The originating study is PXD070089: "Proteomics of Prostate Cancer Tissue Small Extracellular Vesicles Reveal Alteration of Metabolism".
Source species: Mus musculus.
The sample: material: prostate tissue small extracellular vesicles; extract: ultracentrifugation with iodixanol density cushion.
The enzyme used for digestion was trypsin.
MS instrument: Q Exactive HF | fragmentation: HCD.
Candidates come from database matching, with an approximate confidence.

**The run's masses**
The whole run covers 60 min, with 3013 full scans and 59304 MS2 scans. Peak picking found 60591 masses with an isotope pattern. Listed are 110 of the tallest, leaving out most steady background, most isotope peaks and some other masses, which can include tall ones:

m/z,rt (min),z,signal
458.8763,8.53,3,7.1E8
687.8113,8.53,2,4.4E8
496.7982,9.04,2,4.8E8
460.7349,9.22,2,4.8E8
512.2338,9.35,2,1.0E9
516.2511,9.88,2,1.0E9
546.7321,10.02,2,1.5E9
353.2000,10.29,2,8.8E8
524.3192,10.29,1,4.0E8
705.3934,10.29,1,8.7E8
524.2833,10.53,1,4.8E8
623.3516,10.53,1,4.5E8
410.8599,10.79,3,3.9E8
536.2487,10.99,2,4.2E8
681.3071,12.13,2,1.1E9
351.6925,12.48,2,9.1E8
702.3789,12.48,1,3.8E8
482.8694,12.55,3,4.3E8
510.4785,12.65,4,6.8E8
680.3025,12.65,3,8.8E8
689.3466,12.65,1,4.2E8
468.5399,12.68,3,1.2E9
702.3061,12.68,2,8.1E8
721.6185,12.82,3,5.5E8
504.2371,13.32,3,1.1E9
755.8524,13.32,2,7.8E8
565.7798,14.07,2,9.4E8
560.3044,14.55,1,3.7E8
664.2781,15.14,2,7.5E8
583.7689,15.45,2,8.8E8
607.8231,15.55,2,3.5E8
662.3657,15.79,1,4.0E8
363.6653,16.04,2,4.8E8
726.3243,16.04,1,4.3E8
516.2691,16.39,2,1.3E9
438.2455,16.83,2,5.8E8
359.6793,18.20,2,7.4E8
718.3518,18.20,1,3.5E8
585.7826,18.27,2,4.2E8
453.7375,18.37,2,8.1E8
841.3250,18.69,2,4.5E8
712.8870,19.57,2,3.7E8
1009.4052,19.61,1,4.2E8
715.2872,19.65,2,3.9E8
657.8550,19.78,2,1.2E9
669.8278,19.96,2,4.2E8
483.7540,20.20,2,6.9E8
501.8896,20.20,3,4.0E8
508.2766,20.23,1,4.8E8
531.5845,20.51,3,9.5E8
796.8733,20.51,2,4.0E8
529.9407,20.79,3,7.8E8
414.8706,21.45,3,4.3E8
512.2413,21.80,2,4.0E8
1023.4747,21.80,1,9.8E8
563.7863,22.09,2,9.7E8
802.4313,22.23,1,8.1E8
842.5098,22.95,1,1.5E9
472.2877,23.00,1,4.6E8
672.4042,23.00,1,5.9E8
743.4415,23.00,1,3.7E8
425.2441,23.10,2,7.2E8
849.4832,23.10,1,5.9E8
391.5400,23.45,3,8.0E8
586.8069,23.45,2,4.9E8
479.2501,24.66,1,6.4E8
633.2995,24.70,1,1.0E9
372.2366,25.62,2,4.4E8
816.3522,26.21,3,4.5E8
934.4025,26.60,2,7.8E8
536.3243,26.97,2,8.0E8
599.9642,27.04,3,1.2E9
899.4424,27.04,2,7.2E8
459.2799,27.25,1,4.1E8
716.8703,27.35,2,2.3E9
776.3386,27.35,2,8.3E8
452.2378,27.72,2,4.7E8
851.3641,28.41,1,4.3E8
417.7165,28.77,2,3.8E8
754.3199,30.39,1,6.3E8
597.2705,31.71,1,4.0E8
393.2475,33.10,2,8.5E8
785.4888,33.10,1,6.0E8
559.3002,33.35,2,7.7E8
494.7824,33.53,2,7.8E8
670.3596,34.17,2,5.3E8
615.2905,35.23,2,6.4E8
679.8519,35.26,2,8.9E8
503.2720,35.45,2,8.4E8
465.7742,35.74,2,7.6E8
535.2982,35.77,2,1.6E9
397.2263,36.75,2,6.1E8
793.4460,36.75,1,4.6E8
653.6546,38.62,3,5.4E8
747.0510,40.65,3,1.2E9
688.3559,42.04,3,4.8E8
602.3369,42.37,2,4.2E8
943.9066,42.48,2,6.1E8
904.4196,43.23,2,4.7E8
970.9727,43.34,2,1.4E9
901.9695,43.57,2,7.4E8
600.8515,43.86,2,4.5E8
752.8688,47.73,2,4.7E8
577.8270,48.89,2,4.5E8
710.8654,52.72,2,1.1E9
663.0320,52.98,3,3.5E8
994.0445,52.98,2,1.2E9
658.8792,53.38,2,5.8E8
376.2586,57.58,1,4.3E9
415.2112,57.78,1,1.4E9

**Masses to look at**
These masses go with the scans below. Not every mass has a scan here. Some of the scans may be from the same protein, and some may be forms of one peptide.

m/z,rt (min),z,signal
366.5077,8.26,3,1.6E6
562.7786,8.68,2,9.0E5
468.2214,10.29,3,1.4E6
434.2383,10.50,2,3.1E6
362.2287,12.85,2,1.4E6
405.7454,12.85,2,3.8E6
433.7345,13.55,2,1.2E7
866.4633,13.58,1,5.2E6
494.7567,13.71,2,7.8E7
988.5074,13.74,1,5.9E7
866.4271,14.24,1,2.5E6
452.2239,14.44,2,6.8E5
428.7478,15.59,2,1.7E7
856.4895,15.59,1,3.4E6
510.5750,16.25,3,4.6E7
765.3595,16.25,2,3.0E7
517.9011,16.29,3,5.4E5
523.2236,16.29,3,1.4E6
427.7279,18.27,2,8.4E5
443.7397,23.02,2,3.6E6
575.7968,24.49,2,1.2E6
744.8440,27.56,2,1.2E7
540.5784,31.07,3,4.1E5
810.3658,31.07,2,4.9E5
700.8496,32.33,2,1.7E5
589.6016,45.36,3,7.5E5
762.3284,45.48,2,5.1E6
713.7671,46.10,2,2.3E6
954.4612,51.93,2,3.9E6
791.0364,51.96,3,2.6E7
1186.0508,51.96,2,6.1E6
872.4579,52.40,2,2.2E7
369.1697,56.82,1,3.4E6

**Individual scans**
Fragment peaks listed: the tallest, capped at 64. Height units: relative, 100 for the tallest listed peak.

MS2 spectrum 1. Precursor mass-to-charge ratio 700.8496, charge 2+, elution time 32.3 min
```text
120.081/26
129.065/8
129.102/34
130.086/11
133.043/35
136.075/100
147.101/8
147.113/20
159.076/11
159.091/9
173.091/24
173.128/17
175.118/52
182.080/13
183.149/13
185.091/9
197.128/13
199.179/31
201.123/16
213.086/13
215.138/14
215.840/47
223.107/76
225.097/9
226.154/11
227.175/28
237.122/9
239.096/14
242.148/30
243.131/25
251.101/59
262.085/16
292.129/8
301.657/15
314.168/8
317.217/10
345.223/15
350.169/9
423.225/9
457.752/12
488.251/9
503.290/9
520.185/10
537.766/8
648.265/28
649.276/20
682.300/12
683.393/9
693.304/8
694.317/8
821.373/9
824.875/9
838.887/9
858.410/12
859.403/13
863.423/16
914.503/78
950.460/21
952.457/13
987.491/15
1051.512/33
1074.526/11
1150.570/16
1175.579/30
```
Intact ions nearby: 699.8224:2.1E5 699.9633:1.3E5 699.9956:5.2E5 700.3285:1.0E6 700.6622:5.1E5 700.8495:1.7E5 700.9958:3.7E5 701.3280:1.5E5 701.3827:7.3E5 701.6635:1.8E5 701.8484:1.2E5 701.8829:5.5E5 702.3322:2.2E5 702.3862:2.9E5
Peptide call: SYVTSSQWSSIR
Estimated confidence: 60%
Competing matches: none close
From: Deoxyribonuclease-1 (Dnase1, P49183), if the peptide is right
Annotated peaks: imm Y at 136.075 | a2 at 223.107 | b2 at 251.101 | y1 at 175.118 | y9 at 1051.512 | y8 at 950.460 | y10 at 1150.570 | imm W at 159.091 | b3 at 350.169

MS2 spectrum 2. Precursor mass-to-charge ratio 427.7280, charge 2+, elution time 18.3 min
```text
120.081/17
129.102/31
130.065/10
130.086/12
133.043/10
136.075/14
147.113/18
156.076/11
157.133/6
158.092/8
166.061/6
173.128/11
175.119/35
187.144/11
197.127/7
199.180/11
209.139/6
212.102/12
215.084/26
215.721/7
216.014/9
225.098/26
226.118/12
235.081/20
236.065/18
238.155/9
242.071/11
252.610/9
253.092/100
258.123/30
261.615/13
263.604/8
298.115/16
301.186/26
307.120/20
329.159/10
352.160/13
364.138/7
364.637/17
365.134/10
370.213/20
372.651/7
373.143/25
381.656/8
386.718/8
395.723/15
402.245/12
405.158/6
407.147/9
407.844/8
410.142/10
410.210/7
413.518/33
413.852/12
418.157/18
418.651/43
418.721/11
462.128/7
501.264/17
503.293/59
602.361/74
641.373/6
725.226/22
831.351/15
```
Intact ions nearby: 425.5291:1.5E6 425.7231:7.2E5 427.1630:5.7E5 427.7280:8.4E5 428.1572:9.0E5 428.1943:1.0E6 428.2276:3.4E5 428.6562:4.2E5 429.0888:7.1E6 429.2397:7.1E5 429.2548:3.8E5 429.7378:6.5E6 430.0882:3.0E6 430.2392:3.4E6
Peptide call: DHVTNLR
Estimated confidence: 98%
Competing matches: none close
From: Ferritin heavy chain (Fth1, P09528)
Annotated peaks: b2 at 253.092 | y5 at 602.361 | y4 at 503.293 | y1 at 175.119 | a2 at 225.098 | b2-H2O at 235.081 | y6 2+ at 370.213 | b3 at 352.160 | y3 at 402.245 | precursor-H2O 2+ at 418.721 | y1-NH3 at 158.092

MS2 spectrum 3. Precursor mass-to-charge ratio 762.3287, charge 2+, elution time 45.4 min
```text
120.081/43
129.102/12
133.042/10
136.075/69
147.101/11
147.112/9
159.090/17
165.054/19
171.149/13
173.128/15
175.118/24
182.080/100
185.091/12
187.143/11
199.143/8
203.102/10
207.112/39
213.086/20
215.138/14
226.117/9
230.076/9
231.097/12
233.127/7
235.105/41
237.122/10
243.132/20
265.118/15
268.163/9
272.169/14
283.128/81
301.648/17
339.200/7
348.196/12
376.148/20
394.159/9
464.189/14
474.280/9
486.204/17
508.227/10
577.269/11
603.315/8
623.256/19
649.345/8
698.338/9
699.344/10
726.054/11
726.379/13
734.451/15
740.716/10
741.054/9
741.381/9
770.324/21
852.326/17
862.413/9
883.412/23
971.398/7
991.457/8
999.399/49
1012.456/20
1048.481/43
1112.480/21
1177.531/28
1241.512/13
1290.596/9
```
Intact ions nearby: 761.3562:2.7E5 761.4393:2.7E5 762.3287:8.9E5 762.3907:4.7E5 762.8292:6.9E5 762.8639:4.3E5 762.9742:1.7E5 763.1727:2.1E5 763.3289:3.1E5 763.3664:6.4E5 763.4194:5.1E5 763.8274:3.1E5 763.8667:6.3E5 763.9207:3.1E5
Peptide call: NDPHLC[+57.0215]DFIETY
Estimated confidence: 99%
Competing matches: none close
From: Ferritin heavy chain (Fth1, P09528)
Annotated peaks: y1 at 182.080 | y2 at 283.128 | imm Y at 136.075 | b8 at 999.399 | imm F at 120.081 | PHLC[+57.0215]DF internal at 770.324 | b9 at 1112.480 | PHLC[+57.0215]D internal at 623.256 | b7 at 852.326 | y2-H2O at 265.118 | b4 at 464.189 | b10 at 1241.512 | b5 at 577.269 | imm C(cam) at 133.042 | y3-H2O at 394.159 | b2 at 230.076 | a8 at 971.398

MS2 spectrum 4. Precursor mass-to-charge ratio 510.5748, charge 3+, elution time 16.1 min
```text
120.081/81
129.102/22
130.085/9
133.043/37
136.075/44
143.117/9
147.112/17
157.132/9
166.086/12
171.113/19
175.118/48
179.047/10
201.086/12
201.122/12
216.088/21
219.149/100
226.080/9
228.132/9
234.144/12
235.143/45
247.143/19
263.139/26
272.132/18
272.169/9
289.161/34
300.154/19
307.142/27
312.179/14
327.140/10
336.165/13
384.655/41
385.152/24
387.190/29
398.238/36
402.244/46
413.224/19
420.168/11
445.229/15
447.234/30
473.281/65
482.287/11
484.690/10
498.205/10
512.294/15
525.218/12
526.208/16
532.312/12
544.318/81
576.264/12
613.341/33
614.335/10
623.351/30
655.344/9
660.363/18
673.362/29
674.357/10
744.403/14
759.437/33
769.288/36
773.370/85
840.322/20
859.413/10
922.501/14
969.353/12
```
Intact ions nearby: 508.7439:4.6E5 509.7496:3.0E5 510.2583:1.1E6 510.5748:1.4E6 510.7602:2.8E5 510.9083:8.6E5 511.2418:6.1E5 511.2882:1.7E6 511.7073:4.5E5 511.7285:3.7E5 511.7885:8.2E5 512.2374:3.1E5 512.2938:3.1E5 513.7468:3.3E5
Peptide call: QNYHQDAEAAINR
Estimated confidence: 99%
Competing matches: none close
From: Ferritin heavy chain (Fth1, P09528)
Annotated peaks: y5 at 544.318 | y4 at 473.281 | y1 at 175.118 | y3 at 402.244 | imm Y at 136.075 | b6-H2O 2+ at 384.655 | b6-NH3 at 769.288 | y2 at 289.161 | y6 at 673.362 | b6-NH3 2+ at 385.152 | b7-NH3 at 840.322 | y2-NH3 at 272.132 | b4-NH3 at 526.208 | y7 at 744.403 | b4-H2O at 525.218 | b5-H2O 2+ at 327.140 | b8-H2O 2+ at 484.690 | b2-NH3 at 226.080 | y6-H2O at 655.344

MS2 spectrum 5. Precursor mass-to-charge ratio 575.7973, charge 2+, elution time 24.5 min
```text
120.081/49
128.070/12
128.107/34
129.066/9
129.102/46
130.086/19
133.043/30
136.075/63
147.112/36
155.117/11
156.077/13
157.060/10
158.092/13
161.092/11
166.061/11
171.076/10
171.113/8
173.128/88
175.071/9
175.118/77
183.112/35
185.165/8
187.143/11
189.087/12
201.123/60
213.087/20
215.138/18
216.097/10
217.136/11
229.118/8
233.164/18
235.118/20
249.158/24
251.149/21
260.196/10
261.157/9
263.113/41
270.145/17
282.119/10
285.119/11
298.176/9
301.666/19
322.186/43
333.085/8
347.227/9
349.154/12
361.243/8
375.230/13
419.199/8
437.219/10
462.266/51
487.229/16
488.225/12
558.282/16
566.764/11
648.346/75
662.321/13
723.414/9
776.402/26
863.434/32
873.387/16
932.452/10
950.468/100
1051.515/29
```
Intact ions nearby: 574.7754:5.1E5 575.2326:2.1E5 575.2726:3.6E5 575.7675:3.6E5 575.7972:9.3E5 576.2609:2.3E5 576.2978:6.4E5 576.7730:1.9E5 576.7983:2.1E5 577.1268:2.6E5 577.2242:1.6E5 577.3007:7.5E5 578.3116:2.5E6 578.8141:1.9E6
Peptide call: VTSSQWSSIR
Estimated confidence: 99%
Competing matches: none close
From: Deoxyribonuclease-1 (Dnase1, P49183)
Annotated peaks: y8 at 950.468 | a2 at 173.128 | y1 at 175.118 | y5 at 648.346 | b2 at 201.123 | y4 at 462.266 | b2-H2O at 183.112 | y7 at 863.434 | y9 at 1051.515 | y6 at 776.402 | b3-H2O at 270.145 | y1-NH3 at 158.092 | y3 at 375.230 | TS internal at 189.087 | TS-CO internal at 161.092 | TS-H2O internal at 171.076 | SQ internal at 216.097 | y8-H2O at 932.452 | SS-H2O internal at 157.060 | SS internal at 175.071

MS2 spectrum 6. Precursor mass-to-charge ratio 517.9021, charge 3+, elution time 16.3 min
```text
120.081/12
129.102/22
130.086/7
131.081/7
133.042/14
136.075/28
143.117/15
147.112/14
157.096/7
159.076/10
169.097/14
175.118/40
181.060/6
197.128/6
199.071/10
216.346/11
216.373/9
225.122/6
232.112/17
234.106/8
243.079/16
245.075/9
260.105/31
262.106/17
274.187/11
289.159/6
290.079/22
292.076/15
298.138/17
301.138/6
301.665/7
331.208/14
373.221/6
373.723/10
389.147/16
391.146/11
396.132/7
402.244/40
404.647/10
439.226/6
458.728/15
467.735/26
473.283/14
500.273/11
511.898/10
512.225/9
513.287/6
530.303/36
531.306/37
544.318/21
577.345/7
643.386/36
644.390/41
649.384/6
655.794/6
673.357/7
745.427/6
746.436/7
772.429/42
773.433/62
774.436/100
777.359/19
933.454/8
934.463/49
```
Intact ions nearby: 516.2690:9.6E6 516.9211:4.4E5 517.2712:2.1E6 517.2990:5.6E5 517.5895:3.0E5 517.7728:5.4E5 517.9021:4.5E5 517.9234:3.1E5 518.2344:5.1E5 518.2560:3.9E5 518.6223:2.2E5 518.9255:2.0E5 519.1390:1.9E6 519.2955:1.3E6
Against scan 4, the neutral mass is about 21.98 Da heavier. Recurring here: that scan's y1, y2, y3, y4, y5 and y6.
Peptide call: QNYHQDAEAAINR, carrying a sodium ion in place of a proton (+21.982 Da) at an undetermined site
Estimated confidence: 90%
Competing matches: none close
From: Ferritin heavy chain (Fth1, P09528)
Annotated peaks: y1 at 175.118 | y3 at 402.244 | imm Y at 136.075 | y5 at 544.318 | b3-NH3 at 389.147 | y4 at 473.283 | b6 2+ at 404.647 | precursor-H2O 3+ at 511.898 | precursor-NH3 3+ at 512.225 | b6-NH3 2+ at 396.132 | y6 at 673.357 | y2 at 289.159

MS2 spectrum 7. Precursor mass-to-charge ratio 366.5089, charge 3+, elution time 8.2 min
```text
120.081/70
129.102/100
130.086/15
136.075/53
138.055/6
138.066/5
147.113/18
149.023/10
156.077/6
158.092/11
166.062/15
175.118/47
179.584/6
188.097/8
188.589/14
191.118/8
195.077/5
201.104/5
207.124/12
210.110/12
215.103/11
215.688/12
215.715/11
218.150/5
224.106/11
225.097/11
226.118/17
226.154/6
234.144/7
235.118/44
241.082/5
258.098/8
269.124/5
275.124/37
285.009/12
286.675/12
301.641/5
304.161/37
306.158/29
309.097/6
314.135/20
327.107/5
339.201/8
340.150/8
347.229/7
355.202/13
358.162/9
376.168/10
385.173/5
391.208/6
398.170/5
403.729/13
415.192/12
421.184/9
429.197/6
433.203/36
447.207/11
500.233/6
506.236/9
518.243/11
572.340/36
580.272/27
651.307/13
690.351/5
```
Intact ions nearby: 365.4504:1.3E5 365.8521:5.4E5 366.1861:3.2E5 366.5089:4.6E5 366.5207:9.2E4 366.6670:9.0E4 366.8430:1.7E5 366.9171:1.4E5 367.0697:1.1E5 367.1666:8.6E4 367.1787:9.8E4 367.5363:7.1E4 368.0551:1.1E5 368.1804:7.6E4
Peptide call: HHTAAFEER
Estimated confidence: 99%
Competing matches: none close
From: Plectin (Plec, Q9QXS1)
Annotated peaks: imm F at 120.081 | y1 at 175.118 | y2 at 304.161 | b2 at 275.124 | y3 at 433.203 | y4 at 580.272 | b3 2+ at 188.589 | y5 at 651.307 | y3-H2O at 415.192 | b4 at 447.207 | b4-H2O 2+ at 215.103 | y1-NH3 at 158.092 | b5 at 518.243 | b4 2+ at 224.106 | b3 at 376.168 | b3-H2O at 358.162 | b3-H2O 2+ at 179.584 | b4-H2O at 429.197 | b5-H2O at 500.233 | b2 2+ at 138.066

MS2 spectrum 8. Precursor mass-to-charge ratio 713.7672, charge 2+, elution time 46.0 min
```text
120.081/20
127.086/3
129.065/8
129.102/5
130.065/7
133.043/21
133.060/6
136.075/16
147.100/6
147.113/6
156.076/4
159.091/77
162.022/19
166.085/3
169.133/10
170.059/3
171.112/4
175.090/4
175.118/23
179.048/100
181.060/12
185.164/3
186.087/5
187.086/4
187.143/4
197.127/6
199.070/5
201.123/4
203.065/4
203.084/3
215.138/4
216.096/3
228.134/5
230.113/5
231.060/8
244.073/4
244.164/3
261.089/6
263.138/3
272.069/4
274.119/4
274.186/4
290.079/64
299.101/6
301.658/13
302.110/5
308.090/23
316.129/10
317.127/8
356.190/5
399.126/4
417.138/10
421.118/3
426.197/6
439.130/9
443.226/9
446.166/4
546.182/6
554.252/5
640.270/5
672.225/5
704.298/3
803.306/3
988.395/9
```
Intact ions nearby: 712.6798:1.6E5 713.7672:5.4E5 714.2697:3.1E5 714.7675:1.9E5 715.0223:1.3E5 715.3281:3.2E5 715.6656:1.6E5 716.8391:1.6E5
Peptide call: DDWESGLNAMEC[+57.0215]
Estimated confidence: 99%
Competing matches: none close
From: Ferritin heavy chain (Fth1, P09528)
Annotated peaks: y1 at 179.048 | imm W at 159.091 | y2-H2O at 290.079 | y2 at 308.090 | imm C(cam) at 133.043 | b3 at 417.138 | WE internal at 316.129 | y3 at 439.130 | b9 at 988.395 | b2 at 231.060 | NAM internal at 317.127 | b4 at 546.182 | ME internal at 261.089 | GLNA internal at 356.190 | NA internal at 186.087 | LN internal at 228.134 | DW internal at 302.110 | b6-H2O at 672.225 | a2 at 203.065 | b3-H2O at 399.126 | NAME internal at 446.166 | GL internal at 171.112 | AM-CO internal at 175.090 | DW-CO internal at 274.119 | AM internal at 203.084 | y3-H2O at 421.118

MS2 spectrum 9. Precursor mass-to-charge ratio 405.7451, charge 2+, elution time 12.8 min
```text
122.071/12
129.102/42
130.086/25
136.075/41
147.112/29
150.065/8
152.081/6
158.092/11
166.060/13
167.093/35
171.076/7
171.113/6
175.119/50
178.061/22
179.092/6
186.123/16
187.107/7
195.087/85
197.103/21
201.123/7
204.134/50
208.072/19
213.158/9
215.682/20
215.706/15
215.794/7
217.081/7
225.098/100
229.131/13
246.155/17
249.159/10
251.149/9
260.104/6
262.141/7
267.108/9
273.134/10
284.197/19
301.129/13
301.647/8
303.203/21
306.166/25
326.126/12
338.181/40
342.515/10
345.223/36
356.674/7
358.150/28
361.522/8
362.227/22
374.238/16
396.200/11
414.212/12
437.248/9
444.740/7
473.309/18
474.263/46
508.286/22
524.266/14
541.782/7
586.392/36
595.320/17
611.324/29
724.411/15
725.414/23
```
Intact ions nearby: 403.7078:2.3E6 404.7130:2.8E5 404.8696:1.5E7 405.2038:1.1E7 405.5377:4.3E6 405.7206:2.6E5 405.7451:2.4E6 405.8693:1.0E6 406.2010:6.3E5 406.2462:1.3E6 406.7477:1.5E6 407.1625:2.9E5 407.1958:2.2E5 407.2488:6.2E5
Peptide call: SHLVAVGK
Estimated confidence: 99%
Competing matches: none close
From: Deoxyribonuclease-1 (Dnase1, P49183)
Annotated peaks: b2 at 225.098 | y2 at 204.134 | y1-H2O at 129.102 | b3 at 338.181 | y6 at 586.392 | y1 at 147.112 | y1-NH3 at 130.086 | b5 at 508.286 | y7 2+ at 362.227 | y3 at 303.203 | a2 at 197.103 | LVA internal at 284.197 | y5 at 473.309 | y2-H2O at 186.123 | y4 at 374.238 | b4 at 437.248 | y2-NH3 at 187.107

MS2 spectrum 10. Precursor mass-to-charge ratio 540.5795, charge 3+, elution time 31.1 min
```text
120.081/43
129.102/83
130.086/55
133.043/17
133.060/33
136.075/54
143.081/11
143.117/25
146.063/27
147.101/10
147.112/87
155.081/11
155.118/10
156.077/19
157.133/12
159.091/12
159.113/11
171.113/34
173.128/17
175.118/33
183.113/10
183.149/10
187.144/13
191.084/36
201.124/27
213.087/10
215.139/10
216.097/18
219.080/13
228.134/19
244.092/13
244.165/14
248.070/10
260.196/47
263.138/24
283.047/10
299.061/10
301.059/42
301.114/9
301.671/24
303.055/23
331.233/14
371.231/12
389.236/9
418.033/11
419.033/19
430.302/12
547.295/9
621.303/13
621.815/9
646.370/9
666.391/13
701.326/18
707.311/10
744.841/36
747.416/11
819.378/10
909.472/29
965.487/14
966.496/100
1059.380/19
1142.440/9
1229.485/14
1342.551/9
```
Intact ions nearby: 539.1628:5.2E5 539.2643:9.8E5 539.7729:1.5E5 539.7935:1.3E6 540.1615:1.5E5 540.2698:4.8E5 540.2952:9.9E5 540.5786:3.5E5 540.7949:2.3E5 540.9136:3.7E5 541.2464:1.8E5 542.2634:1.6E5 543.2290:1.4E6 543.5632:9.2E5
Peptide call: MSC[+57.0215]YFDRDDVALK
Estimated confidence: 99%
Competing matches: none close
From: Ferritin heavy chain (Fth1, P09528)
Annotated peaks: y1 at 147.112 | y1-H2O at 129.102 | y1-NH3 at 130.086 | imm Y at 136.075 | y2 at 260.196 | imm F at 120.081 | a2 at 191.084 | y12 2+ at 744.841 | y11 2+ at 701.326 | imm C(cam) at 133.043 | y3 at 331.233 | b2 at 219.080 | y4 at 430.302

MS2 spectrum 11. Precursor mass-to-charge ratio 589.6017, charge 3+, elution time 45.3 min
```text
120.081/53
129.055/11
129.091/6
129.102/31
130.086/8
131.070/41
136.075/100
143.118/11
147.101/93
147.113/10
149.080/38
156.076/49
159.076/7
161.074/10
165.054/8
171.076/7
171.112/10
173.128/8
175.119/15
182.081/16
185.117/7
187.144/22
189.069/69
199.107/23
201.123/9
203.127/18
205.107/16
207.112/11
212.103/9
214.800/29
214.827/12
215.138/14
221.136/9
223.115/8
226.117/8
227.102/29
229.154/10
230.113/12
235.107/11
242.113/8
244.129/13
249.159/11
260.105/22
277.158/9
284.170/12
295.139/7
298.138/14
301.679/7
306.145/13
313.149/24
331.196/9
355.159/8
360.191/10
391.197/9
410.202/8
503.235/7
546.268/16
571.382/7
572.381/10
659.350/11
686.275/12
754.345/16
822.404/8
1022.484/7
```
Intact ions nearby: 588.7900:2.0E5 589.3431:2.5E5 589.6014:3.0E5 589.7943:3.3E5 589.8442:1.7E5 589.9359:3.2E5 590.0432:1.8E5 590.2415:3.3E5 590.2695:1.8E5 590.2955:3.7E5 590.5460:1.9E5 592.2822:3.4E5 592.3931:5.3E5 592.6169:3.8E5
Peptide call: MGAPEAGMAEYLFDKH
Estimated confidence: 99%
Competing matches: none close
From: Ferritin heavy chain (Fth1, P09528)
Annotated peaks: imm Y at 136.075 | b2 at 189.069 | imm F at 120.081 | y1 at 156.076 | b3 at 260.105 | y4 at 546.268 | y13 2+ at 754.345 | APE internal at 298.138 | y2 at 284.170 | y5 at 659.350 | a2 at 161.074 | FDK internal at 391.197 | GAPE internal at 355.159 | GAP internal at 226.117 | y6 at 822.404 | y8 at 1022.484 | y8-NH3 2+ at 503.235

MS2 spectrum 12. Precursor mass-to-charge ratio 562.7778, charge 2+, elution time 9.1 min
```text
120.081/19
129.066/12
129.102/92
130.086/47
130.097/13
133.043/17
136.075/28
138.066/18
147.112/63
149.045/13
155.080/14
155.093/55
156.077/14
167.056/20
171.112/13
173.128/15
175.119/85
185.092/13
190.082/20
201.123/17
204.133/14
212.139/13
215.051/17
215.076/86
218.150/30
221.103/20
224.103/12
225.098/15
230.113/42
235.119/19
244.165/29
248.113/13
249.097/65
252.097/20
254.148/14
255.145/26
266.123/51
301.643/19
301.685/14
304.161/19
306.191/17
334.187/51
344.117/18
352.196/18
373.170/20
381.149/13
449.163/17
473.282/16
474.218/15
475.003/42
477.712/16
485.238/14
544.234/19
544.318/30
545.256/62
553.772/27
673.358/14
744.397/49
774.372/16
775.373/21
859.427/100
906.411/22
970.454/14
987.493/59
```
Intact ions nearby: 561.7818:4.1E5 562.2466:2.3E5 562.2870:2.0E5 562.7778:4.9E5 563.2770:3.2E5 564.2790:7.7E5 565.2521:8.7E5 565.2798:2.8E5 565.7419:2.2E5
Compared with scan 4, the neutral mass is about 405.16 Da lighter. Shared peaks include that scan's y1, y4, y5, y6 and y7.
Peptide call: HQDAEAAINR
Estimated confidence: 99%
Competing matches: none close
From: Ferritin heavy chain (Fth1, P09528)
Annotated peaks: y8 at 859.427 | y1 at 175.119 | b2-NH3 at 249.097 | y9 at 987.493 | b2 at 266.123 | y7 at 744.397 | y5 at 544.318 | precursor-H2O 2+ at 553.772 | y4 at 473.282 | y9-H2O 2+ at 485.238 | y6 at 673.358 | y9-NH3 at 970.454 | b2-H2O at 248.113 | b3 at 381.149

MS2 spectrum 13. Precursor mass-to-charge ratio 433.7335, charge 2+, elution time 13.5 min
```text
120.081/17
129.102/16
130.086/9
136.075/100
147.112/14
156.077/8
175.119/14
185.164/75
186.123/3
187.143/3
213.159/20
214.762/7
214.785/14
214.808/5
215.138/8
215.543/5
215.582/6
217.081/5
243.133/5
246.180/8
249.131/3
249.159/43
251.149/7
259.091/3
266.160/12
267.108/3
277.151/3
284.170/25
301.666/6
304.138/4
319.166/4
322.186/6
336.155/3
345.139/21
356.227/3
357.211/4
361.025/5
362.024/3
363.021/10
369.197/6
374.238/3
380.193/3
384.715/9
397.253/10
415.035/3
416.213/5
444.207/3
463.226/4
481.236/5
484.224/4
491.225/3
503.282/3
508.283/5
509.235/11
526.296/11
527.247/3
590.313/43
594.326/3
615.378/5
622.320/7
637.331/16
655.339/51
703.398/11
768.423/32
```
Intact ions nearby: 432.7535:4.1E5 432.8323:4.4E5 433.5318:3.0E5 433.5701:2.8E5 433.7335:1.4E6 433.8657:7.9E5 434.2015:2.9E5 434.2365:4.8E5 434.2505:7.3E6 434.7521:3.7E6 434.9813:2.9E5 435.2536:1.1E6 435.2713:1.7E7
Peptide call: YLSEQVK
Estimated confidence: 99%
Competing matches: none close
From: Ferritin heavy chain (Fth1, P09528)
Annotated peaks: imm Y at 136.075 | a2 at 249.159 | y5 at 590.313 | SEQ internal at 345.139 | y1-H2O at 129.102 | y1 at 147.112 | y6 at 703.398 | y1-NH3 at 130.086 | y2 at 246.180 | y3-NH3 at 357.211 | y3-H2O at 356.227 | y4 at 503.282 | y3 at 374.238 | SEQV internal at 444.207 | b2 at 277.151

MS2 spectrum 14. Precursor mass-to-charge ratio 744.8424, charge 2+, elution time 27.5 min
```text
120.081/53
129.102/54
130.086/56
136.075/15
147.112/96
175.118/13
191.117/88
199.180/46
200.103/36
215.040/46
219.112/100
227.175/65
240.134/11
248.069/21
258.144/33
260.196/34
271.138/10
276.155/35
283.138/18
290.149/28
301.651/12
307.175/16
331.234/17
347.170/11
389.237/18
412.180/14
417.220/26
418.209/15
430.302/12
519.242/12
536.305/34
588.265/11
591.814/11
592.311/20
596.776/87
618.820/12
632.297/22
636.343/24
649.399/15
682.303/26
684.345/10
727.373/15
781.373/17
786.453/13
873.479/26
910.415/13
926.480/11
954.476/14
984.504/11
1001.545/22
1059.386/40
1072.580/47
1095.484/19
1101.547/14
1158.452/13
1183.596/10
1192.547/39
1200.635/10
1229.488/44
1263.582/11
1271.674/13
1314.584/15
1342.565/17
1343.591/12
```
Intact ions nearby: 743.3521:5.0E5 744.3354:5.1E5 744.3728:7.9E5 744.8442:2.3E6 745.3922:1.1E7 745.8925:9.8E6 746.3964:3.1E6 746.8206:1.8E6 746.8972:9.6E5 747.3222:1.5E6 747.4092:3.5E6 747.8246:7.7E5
Relative to scan 10, this peptide measures about 131.05 Da lighter. Recurring here: scan 10's y1, y2, y3 and y4.
Peptide call: SC[+57.0215]YFDRDDVALK
Estimated confidence: 80%
Competing matches: none close
From: Ferritin heavy chain (Fth1, P09528), if the peptide is right
Annotated peaks: y1 at 147.112 | y1-NH3 at 130.086 | y1-H2O at 129.102 | imm F at 120.081 | b10 at 1229.488 | b8 at 1059.386 | y2 at 260.196 | b2 at 248.069 | b11 at 1342.565 | y3 at 331.234 | imm Y at 136.075 | a11 at 1314.584 | b9 at 1158.452 | y4 at 430.302

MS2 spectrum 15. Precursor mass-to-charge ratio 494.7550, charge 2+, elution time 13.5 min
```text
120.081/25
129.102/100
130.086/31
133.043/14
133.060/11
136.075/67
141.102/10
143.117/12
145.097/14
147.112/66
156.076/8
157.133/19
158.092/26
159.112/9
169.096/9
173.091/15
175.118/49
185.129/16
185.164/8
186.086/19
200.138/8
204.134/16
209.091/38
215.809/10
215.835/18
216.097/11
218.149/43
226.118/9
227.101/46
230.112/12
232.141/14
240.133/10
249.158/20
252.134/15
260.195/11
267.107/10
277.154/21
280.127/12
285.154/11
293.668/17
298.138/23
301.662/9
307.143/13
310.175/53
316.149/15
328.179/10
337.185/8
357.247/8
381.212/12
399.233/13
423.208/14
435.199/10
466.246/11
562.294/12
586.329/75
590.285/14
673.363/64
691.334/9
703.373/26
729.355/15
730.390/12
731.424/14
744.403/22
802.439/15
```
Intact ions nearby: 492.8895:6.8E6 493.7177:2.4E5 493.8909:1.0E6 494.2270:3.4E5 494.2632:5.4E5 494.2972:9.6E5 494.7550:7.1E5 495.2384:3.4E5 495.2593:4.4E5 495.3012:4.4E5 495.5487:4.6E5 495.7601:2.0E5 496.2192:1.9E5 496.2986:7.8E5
Peptide call: [+42.0106]-TTASPSQVR
Estimated confidence: 98%
Competing matches: none close
From: Ferritin heavy chain (Fth1, P09528)
Annotated peaks: y5 at 586.329 | y6 at 673.363 | y1 at 175.118 | b2-H2O at 227.101 | y1-NH3 at 158.092 | b3-H2O at 298.138 | y7 at 744.403 | y5 2+ at 293.668 | b3 at 316.149 | y5-NH3 2+ at 285.154 | y6-H2O 2+ at 328.179 | y6 2+ at 337.185

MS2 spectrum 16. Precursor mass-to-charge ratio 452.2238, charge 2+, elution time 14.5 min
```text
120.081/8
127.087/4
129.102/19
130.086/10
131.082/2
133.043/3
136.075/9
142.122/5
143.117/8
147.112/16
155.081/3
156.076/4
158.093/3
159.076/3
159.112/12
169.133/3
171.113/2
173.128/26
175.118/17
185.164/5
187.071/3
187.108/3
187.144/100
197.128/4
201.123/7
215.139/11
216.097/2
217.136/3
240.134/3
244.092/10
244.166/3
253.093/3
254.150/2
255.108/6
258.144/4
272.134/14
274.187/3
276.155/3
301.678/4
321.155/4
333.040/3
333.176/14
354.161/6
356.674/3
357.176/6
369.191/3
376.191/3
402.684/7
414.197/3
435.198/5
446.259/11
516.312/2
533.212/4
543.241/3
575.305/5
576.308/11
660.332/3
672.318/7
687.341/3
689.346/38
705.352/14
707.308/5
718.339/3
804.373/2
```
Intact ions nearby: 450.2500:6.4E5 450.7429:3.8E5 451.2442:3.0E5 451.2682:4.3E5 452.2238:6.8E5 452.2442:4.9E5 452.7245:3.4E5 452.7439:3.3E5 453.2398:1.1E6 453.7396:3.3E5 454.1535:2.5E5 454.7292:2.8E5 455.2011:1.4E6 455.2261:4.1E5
Peptide call: QAEEIGEK
Estimated confidence: 90%
Competing matches: none close
From: Plectin (Plec, Q9QXS1)
Annotated peaks: y1-H2O at 129.102 | y1 at 147.112 | y3 at 333.176 | y4 at 446.259 | y1-NH3 at 130.086 | y5 at 575.305 | y2-H2O at 258.144 | y2 at 276.155

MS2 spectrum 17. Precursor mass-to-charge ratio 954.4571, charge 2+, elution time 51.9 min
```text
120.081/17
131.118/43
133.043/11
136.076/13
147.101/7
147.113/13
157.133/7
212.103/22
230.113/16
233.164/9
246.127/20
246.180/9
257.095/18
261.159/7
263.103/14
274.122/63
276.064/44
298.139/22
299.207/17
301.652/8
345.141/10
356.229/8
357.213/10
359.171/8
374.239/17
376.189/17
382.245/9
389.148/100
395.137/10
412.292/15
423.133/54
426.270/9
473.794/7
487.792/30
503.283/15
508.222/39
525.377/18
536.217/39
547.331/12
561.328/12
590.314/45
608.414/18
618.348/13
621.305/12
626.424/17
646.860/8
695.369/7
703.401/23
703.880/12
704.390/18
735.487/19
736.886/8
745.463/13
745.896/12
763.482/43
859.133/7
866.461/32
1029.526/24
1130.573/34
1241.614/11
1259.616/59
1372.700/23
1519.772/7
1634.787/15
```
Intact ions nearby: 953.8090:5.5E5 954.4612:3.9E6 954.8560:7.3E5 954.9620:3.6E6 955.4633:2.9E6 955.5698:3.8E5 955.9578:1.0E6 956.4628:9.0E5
Against scan 13, the neutral mass is about 1041.45 Da heavier. The peaks in common include that scan's y1, y2, y3, y4, y5 and y6.
Peptide call: LC[+57.0215]DFIETYYLSEQVK
Estimated confidence: 99%
Competing matches: none close
From: Ferritin heavy chain (Fth1, P09528)
Annotated peaks: b3 at 389.148 | b2 at 274.122 | y10 at 1259.616 | C[+57.0215]DF internal at 423.133 | y5 at 590.314 | C[+57.0215]D internal at 276.064 | a4 at 508.222 | b4 at 536.217 | y9 at 1130.573 | y7 at 866.461 | y8 at 1029.526 | y6 at 703.401 | y11 at 1372.700 | a2 at 246.127 | DFI internal at 376.189 | y3 at 374.239 | imm F at 120.081 | y4 at 503.283 | y13 at 1634.787 | DF internal at 263.103 | imm Y at 136.076 | y1 at 147.113 | y10-H2O 2+ at 621.305 | imm C(cam) at 133.043 | y10-H2O at 1241.614 | y3-NH3 at 357.213 | SEQ internal at 345.141 | y2 at 246.180 | FI-CO internal at 233.164 | y3-H2O at 356.229 | y12 at 1519.772 | FI internal at 261.159

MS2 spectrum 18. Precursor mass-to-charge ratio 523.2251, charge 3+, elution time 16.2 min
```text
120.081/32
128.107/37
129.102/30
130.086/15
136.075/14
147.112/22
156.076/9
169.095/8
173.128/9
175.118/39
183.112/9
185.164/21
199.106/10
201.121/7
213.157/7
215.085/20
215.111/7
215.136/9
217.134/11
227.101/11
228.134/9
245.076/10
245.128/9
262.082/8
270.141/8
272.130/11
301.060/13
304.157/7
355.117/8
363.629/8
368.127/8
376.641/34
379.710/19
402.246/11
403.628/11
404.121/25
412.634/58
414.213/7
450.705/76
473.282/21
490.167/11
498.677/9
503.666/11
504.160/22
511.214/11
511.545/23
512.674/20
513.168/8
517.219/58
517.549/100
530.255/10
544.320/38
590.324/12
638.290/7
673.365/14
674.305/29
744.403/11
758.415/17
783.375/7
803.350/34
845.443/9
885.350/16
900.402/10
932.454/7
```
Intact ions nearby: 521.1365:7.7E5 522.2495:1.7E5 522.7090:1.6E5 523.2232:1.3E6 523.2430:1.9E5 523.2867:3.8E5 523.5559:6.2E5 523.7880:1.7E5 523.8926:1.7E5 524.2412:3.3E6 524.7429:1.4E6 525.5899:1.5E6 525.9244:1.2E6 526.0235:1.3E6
Compared with scan 4, this peptide measures about 37.95 Da heavier. Shared peaks include that scan's y1, y3, y4, y5, y6 and y7.
Peptide call: QNYHQDAEAAINR with a calcium ion in place of two protons (+37.947 Da) (unlocalised)
Estimated confidence: 90%
Competing matches: none close
From: Ferritin heavy chain (Fth1, P09528)
Annotated peaks: precursor-NH3 3+ at 517.549 | b6 2+ at 412.634 | precursor-H2O 3+ at 517.219 | y1 at 175.118 | y5 at 544.320 | b6-NH3 2+ at 404.121 | b8-NH3 2+ at 504.160 | y4 at 473.282 | b8 2+ at 512.674 | imm Y at 136.075 | y6 at 673.365 | b6-H2O 2+ at 403.628 | y3 at 402.246 | b8-H2O 2+ at 503.666 | y7 at 744.403 | a2 at 215.111

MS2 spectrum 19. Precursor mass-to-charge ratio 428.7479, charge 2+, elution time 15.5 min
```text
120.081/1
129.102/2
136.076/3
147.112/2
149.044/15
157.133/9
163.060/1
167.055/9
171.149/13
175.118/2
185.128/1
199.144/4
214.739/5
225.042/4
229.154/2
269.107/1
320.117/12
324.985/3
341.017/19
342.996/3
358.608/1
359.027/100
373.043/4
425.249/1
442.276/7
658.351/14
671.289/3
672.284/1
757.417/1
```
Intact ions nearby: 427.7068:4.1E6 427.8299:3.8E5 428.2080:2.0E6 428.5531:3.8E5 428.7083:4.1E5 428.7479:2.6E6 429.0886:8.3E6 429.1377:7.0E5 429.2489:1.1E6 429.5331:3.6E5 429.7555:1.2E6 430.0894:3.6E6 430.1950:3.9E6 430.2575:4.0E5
Peptide call: VVSEPLGR
Estimated confidence: 98%
Competing matches: none close
From: Deoxyribonuclease-1 (Dnase1, P49183)
Annotated peaks: y6 at 658.351 | a2 at 171.149 | y4 at 442.276 | b2 at 199.144 | y1 at 175.118 | y4-NH3 at 425.249 | y7 at 757.417

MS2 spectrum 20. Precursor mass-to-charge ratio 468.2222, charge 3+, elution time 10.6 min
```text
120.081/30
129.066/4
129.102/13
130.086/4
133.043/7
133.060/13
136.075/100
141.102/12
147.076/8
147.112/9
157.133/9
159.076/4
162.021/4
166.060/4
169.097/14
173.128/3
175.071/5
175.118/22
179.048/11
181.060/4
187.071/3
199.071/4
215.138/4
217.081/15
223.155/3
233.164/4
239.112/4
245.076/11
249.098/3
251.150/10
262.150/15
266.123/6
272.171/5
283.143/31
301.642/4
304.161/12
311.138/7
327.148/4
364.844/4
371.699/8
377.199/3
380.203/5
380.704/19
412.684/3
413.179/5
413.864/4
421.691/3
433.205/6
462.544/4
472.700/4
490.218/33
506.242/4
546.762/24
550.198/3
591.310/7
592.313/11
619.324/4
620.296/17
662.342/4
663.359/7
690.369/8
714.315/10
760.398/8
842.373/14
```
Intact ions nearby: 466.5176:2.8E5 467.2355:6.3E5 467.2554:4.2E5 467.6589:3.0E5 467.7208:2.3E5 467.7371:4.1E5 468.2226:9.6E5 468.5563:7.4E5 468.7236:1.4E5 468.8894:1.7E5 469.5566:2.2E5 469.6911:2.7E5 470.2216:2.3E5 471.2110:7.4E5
Peptide call: YFLHQSH[+57.0215]EER
Estimated confidence: 75%
Competing matches: none close
From: Ferritin heavy chain (Fth1, P09528), if the peptide is right
Annotated peaks: imm Y at 136.075 | y7 2+ at 490.218 | a2 at 283.143 | imm F at 120.081 | y8 2+ at 546.762 | y1 at 175.118 | y9 2+ at 620.296 | y6 at 842.373 | y2 at 304.161 | LH internal at 251.150 | y5 at 714.315 | b2 at 311.138 | HQ internal at 266.123 | y3 at 433.205 | y6-NH3 2+ at 413.179 | y7 3+ at 327.148 | y9 3+ at 413.864 | y8 3+ at 364.844 | precursor-NH3 3+ at 462.544 | y6 2+ at 421.691 | LH-CO internal at 223.155 | y6-H2O 2+ at 412.684

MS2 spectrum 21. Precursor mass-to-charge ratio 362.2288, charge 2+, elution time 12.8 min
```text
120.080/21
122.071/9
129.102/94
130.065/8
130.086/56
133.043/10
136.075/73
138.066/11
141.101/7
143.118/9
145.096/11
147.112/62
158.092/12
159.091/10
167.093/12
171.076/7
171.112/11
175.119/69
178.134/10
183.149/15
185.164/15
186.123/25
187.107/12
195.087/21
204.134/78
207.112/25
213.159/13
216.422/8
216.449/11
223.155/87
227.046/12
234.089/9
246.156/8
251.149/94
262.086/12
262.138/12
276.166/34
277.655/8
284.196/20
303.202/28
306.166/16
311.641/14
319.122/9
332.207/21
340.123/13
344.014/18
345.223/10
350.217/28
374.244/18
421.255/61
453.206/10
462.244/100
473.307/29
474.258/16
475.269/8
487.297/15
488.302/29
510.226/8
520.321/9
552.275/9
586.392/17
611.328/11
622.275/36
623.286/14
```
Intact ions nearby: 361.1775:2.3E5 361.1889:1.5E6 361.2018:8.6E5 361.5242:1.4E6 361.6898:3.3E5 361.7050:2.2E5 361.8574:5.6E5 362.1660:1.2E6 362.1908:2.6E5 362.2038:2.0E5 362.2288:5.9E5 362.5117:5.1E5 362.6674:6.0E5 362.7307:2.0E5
Relative to scan 9, the neutral mass is about 87.03 Da lighter. The two peak together, so the shorter may have broken off the longer in the ion source. The peaks in common include scan 9's y1, y2, y3, y5 and y6. Shifted by that mass: scan 9's b3 to 251.149 (b2 here), b4 to 350.217 (b3 here), b5 to 421.255 (b4 here).
Peptide call: HLVAVGK
Estimated confidence: 99%
Competing matches: none close
From: Deoxyribonuclease-1 (Dnase1, P49183)
Annotated peaks: y1-H2O at 129.102 | b2 at 251.149 | a2 at 223.155 | y2 at 204.134 | y1 at 147.112 | b4 at 421.255 | y1-NH3 at 130.086 | y5 at 473.307 | b3 at 350.217 | y3 at 303.202 | y2-H2O at 186.123 | b3-H2O at 332.207 | LVA internal at 284.196 | y6 at 586.392 | y2-NH3 at 187.107 | b5 at 520.321

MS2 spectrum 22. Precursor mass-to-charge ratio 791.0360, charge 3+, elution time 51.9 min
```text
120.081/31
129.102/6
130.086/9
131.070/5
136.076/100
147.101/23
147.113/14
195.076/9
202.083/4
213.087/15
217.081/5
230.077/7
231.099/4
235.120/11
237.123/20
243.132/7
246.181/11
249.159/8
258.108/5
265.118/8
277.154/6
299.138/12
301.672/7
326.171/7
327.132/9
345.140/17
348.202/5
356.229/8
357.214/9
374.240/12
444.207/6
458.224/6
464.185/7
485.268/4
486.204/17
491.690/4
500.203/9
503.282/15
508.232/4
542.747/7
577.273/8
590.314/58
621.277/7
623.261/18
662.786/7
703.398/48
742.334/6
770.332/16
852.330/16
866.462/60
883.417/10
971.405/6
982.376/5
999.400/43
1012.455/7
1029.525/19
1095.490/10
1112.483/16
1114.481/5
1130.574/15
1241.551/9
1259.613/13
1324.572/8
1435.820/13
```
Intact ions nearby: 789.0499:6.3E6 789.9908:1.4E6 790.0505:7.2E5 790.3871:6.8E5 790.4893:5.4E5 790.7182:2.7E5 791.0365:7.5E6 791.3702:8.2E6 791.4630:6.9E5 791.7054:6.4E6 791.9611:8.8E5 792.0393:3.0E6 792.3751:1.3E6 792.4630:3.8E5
Compared with scan 17, this peptide measures about 463.19 Da heavier. Shared peaks include scan 17's y3, y4, y5, y6, y7, y8, y9 and y10. Moved by the same mass: that scan's b3 to 852.330 (b7 here), b4 to 999.400 (b8 here).
Peptide call: NDPHLC[+57.0215]DFIETYYLSEQVK
Estimated confidence: 99%
Competing matches: none close
From: Ferritin heavy chain (Fth1, P09528)
Annotated peaks: imm Y at 136.076 | y7 at 866.462 | y5 at 590.314 | y6 at 703.398 | b8 at 999.400 | imm F at 120.081 | TY-CO internal at 237.123 | y8 at 1029.525 | PHLC[+57.0215]D internal at 623.261 | SEQ internal at 345.140 | b9 at 1112.483 | b7 at 852.330 | PHLC[+57.0215]DF internal at 770.332 | y4 at 503.282 | DP internal at 213.087 | y9 at 1130.574 | y1 at 147.113 | y10 at 1259.613 | y3 at 374.240 | a3 at 299.138 | PH internal at 235.120 | y2 at 246.181 | b8 2+ at 500.203 | y3-NH3 at 357.214 | b3 at 327.132 | y1-NH3 at 130.086 | y3-H2O at 356.229 | YL-CO internal at 249.159 | b5 at 577.273 | b11-H2O at 1324.572 | TY internal at 265.118 | b2 at 230.077 | IE internal at 243.132 | b11-H2O 2+ at 662.786 | b4 at 464.185 | y1-H2O at 129.102 | a8 at 971.405 | LSEQ internal at 458.224 | YL internal at 277.154 | SEQV internal at 444.207 | SE internal at 217.081 | EQ internal at 258.108 | b8-NH3 at 982.376 | PHL internal at 348.202 | ET internal at 231.099 | y4-H2O at 485.268 | b8-NH3 2+ at 491.690 | PHLC[+57.0215] internal at 508.232 | a2 at 202.083

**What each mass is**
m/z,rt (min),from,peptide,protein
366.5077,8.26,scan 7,HHTAAFEER,Plec
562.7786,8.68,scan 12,HQDAEAAINR,Fth1
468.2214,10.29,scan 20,YFLHQSH[+57.0215]EER (uncertain),"Fth1, if the peptide is right"
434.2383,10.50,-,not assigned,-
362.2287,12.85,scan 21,HLVAVGK,Dnase1
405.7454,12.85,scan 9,SHLVAVGK,Dnase1
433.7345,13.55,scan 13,YLSEQVK,Fth1
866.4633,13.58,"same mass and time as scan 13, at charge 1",YLSEQVK,Fth1
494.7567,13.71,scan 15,[+42.0106]-TTASPSQVR,Fth1
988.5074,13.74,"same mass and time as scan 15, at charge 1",[+42.0106]-TTASPSQVR,Fth1
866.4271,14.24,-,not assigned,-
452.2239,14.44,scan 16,QAEEIGEK,Plec
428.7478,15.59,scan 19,VVSEPLGR,Dnase1
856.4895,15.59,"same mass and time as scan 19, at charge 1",VVSEPLGR,Dnase1
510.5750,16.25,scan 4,QNYHQDAEAAINR,Fth1
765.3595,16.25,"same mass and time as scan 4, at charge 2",QNYHQDAEAAINR,Fth1
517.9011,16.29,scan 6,"QNYHQDAEAAINR, carrying a sodium ion in place of a proton (+21.982 Da) at an undetermined site",Fth1
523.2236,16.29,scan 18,"QNYHQDAEAAINR, carrying a calcium ion in place of two protons (+37.947 Da) at an undetermined site",Fth1
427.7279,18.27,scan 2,DHVTNLR,Fth1
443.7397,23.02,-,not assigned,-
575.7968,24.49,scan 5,VTSSQWSSIR,Dnase1
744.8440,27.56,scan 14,SC[+57.0215]YFDRDDVALK (uncertain),"Fth1, if the peptide is right"
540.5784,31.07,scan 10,MSC[+57.0215]YFDRDDVALK,Fth1
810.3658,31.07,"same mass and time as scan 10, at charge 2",MSC[+57.0215]YFDRDDVALK,Fth1
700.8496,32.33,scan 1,SYVTSSQWSSIR (uncertain),"Dnase1, if the peptide is right"
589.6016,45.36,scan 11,MGAPEAGMAEYLFDKH,Fth1
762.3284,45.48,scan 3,NDPHLC[+57.0215]DFIETY,Fth1
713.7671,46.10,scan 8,DDWESGLNAMEC[+57.0215],Fth1
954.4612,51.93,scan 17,LC[+57.0215]DFIETYYLSEQVK,Fth1
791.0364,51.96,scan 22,NDPHLC[+57.0215]DFIETYYLSEQVK,Fth1
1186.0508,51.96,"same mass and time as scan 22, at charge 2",NDPHLC[+57.0215]DFIETYYLSEQVK,Fth1
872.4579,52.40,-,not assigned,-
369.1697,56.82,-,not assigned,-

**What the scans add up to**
- Scans 2, 3, 4, 6, 8, 10, 11, 12, 13, 15, 17, 18 and 22: 11 peptides of Ferritin heavy chain (Fth1, P09528). These scans cover residues 2-23, 38-50, 92-103, 126-144, 151-157 and 159-174 of its 182 residues. Scans 14 and 20 may belong here too.
- Scans 5, 9, 19 and 21: 4 peptides of Deoxyribonuclease-1 (Dnase1, P49183). These scans cover residues 65-72, 88-95 and 198-207 of its 284 residues. Scan 1 may belong here too.
- Scans 7 and 16: 2 peptides of Plectin (Plec, Q9QXS1). These scans cover residues 445-453 and 2554-2561 of its 4691 residues.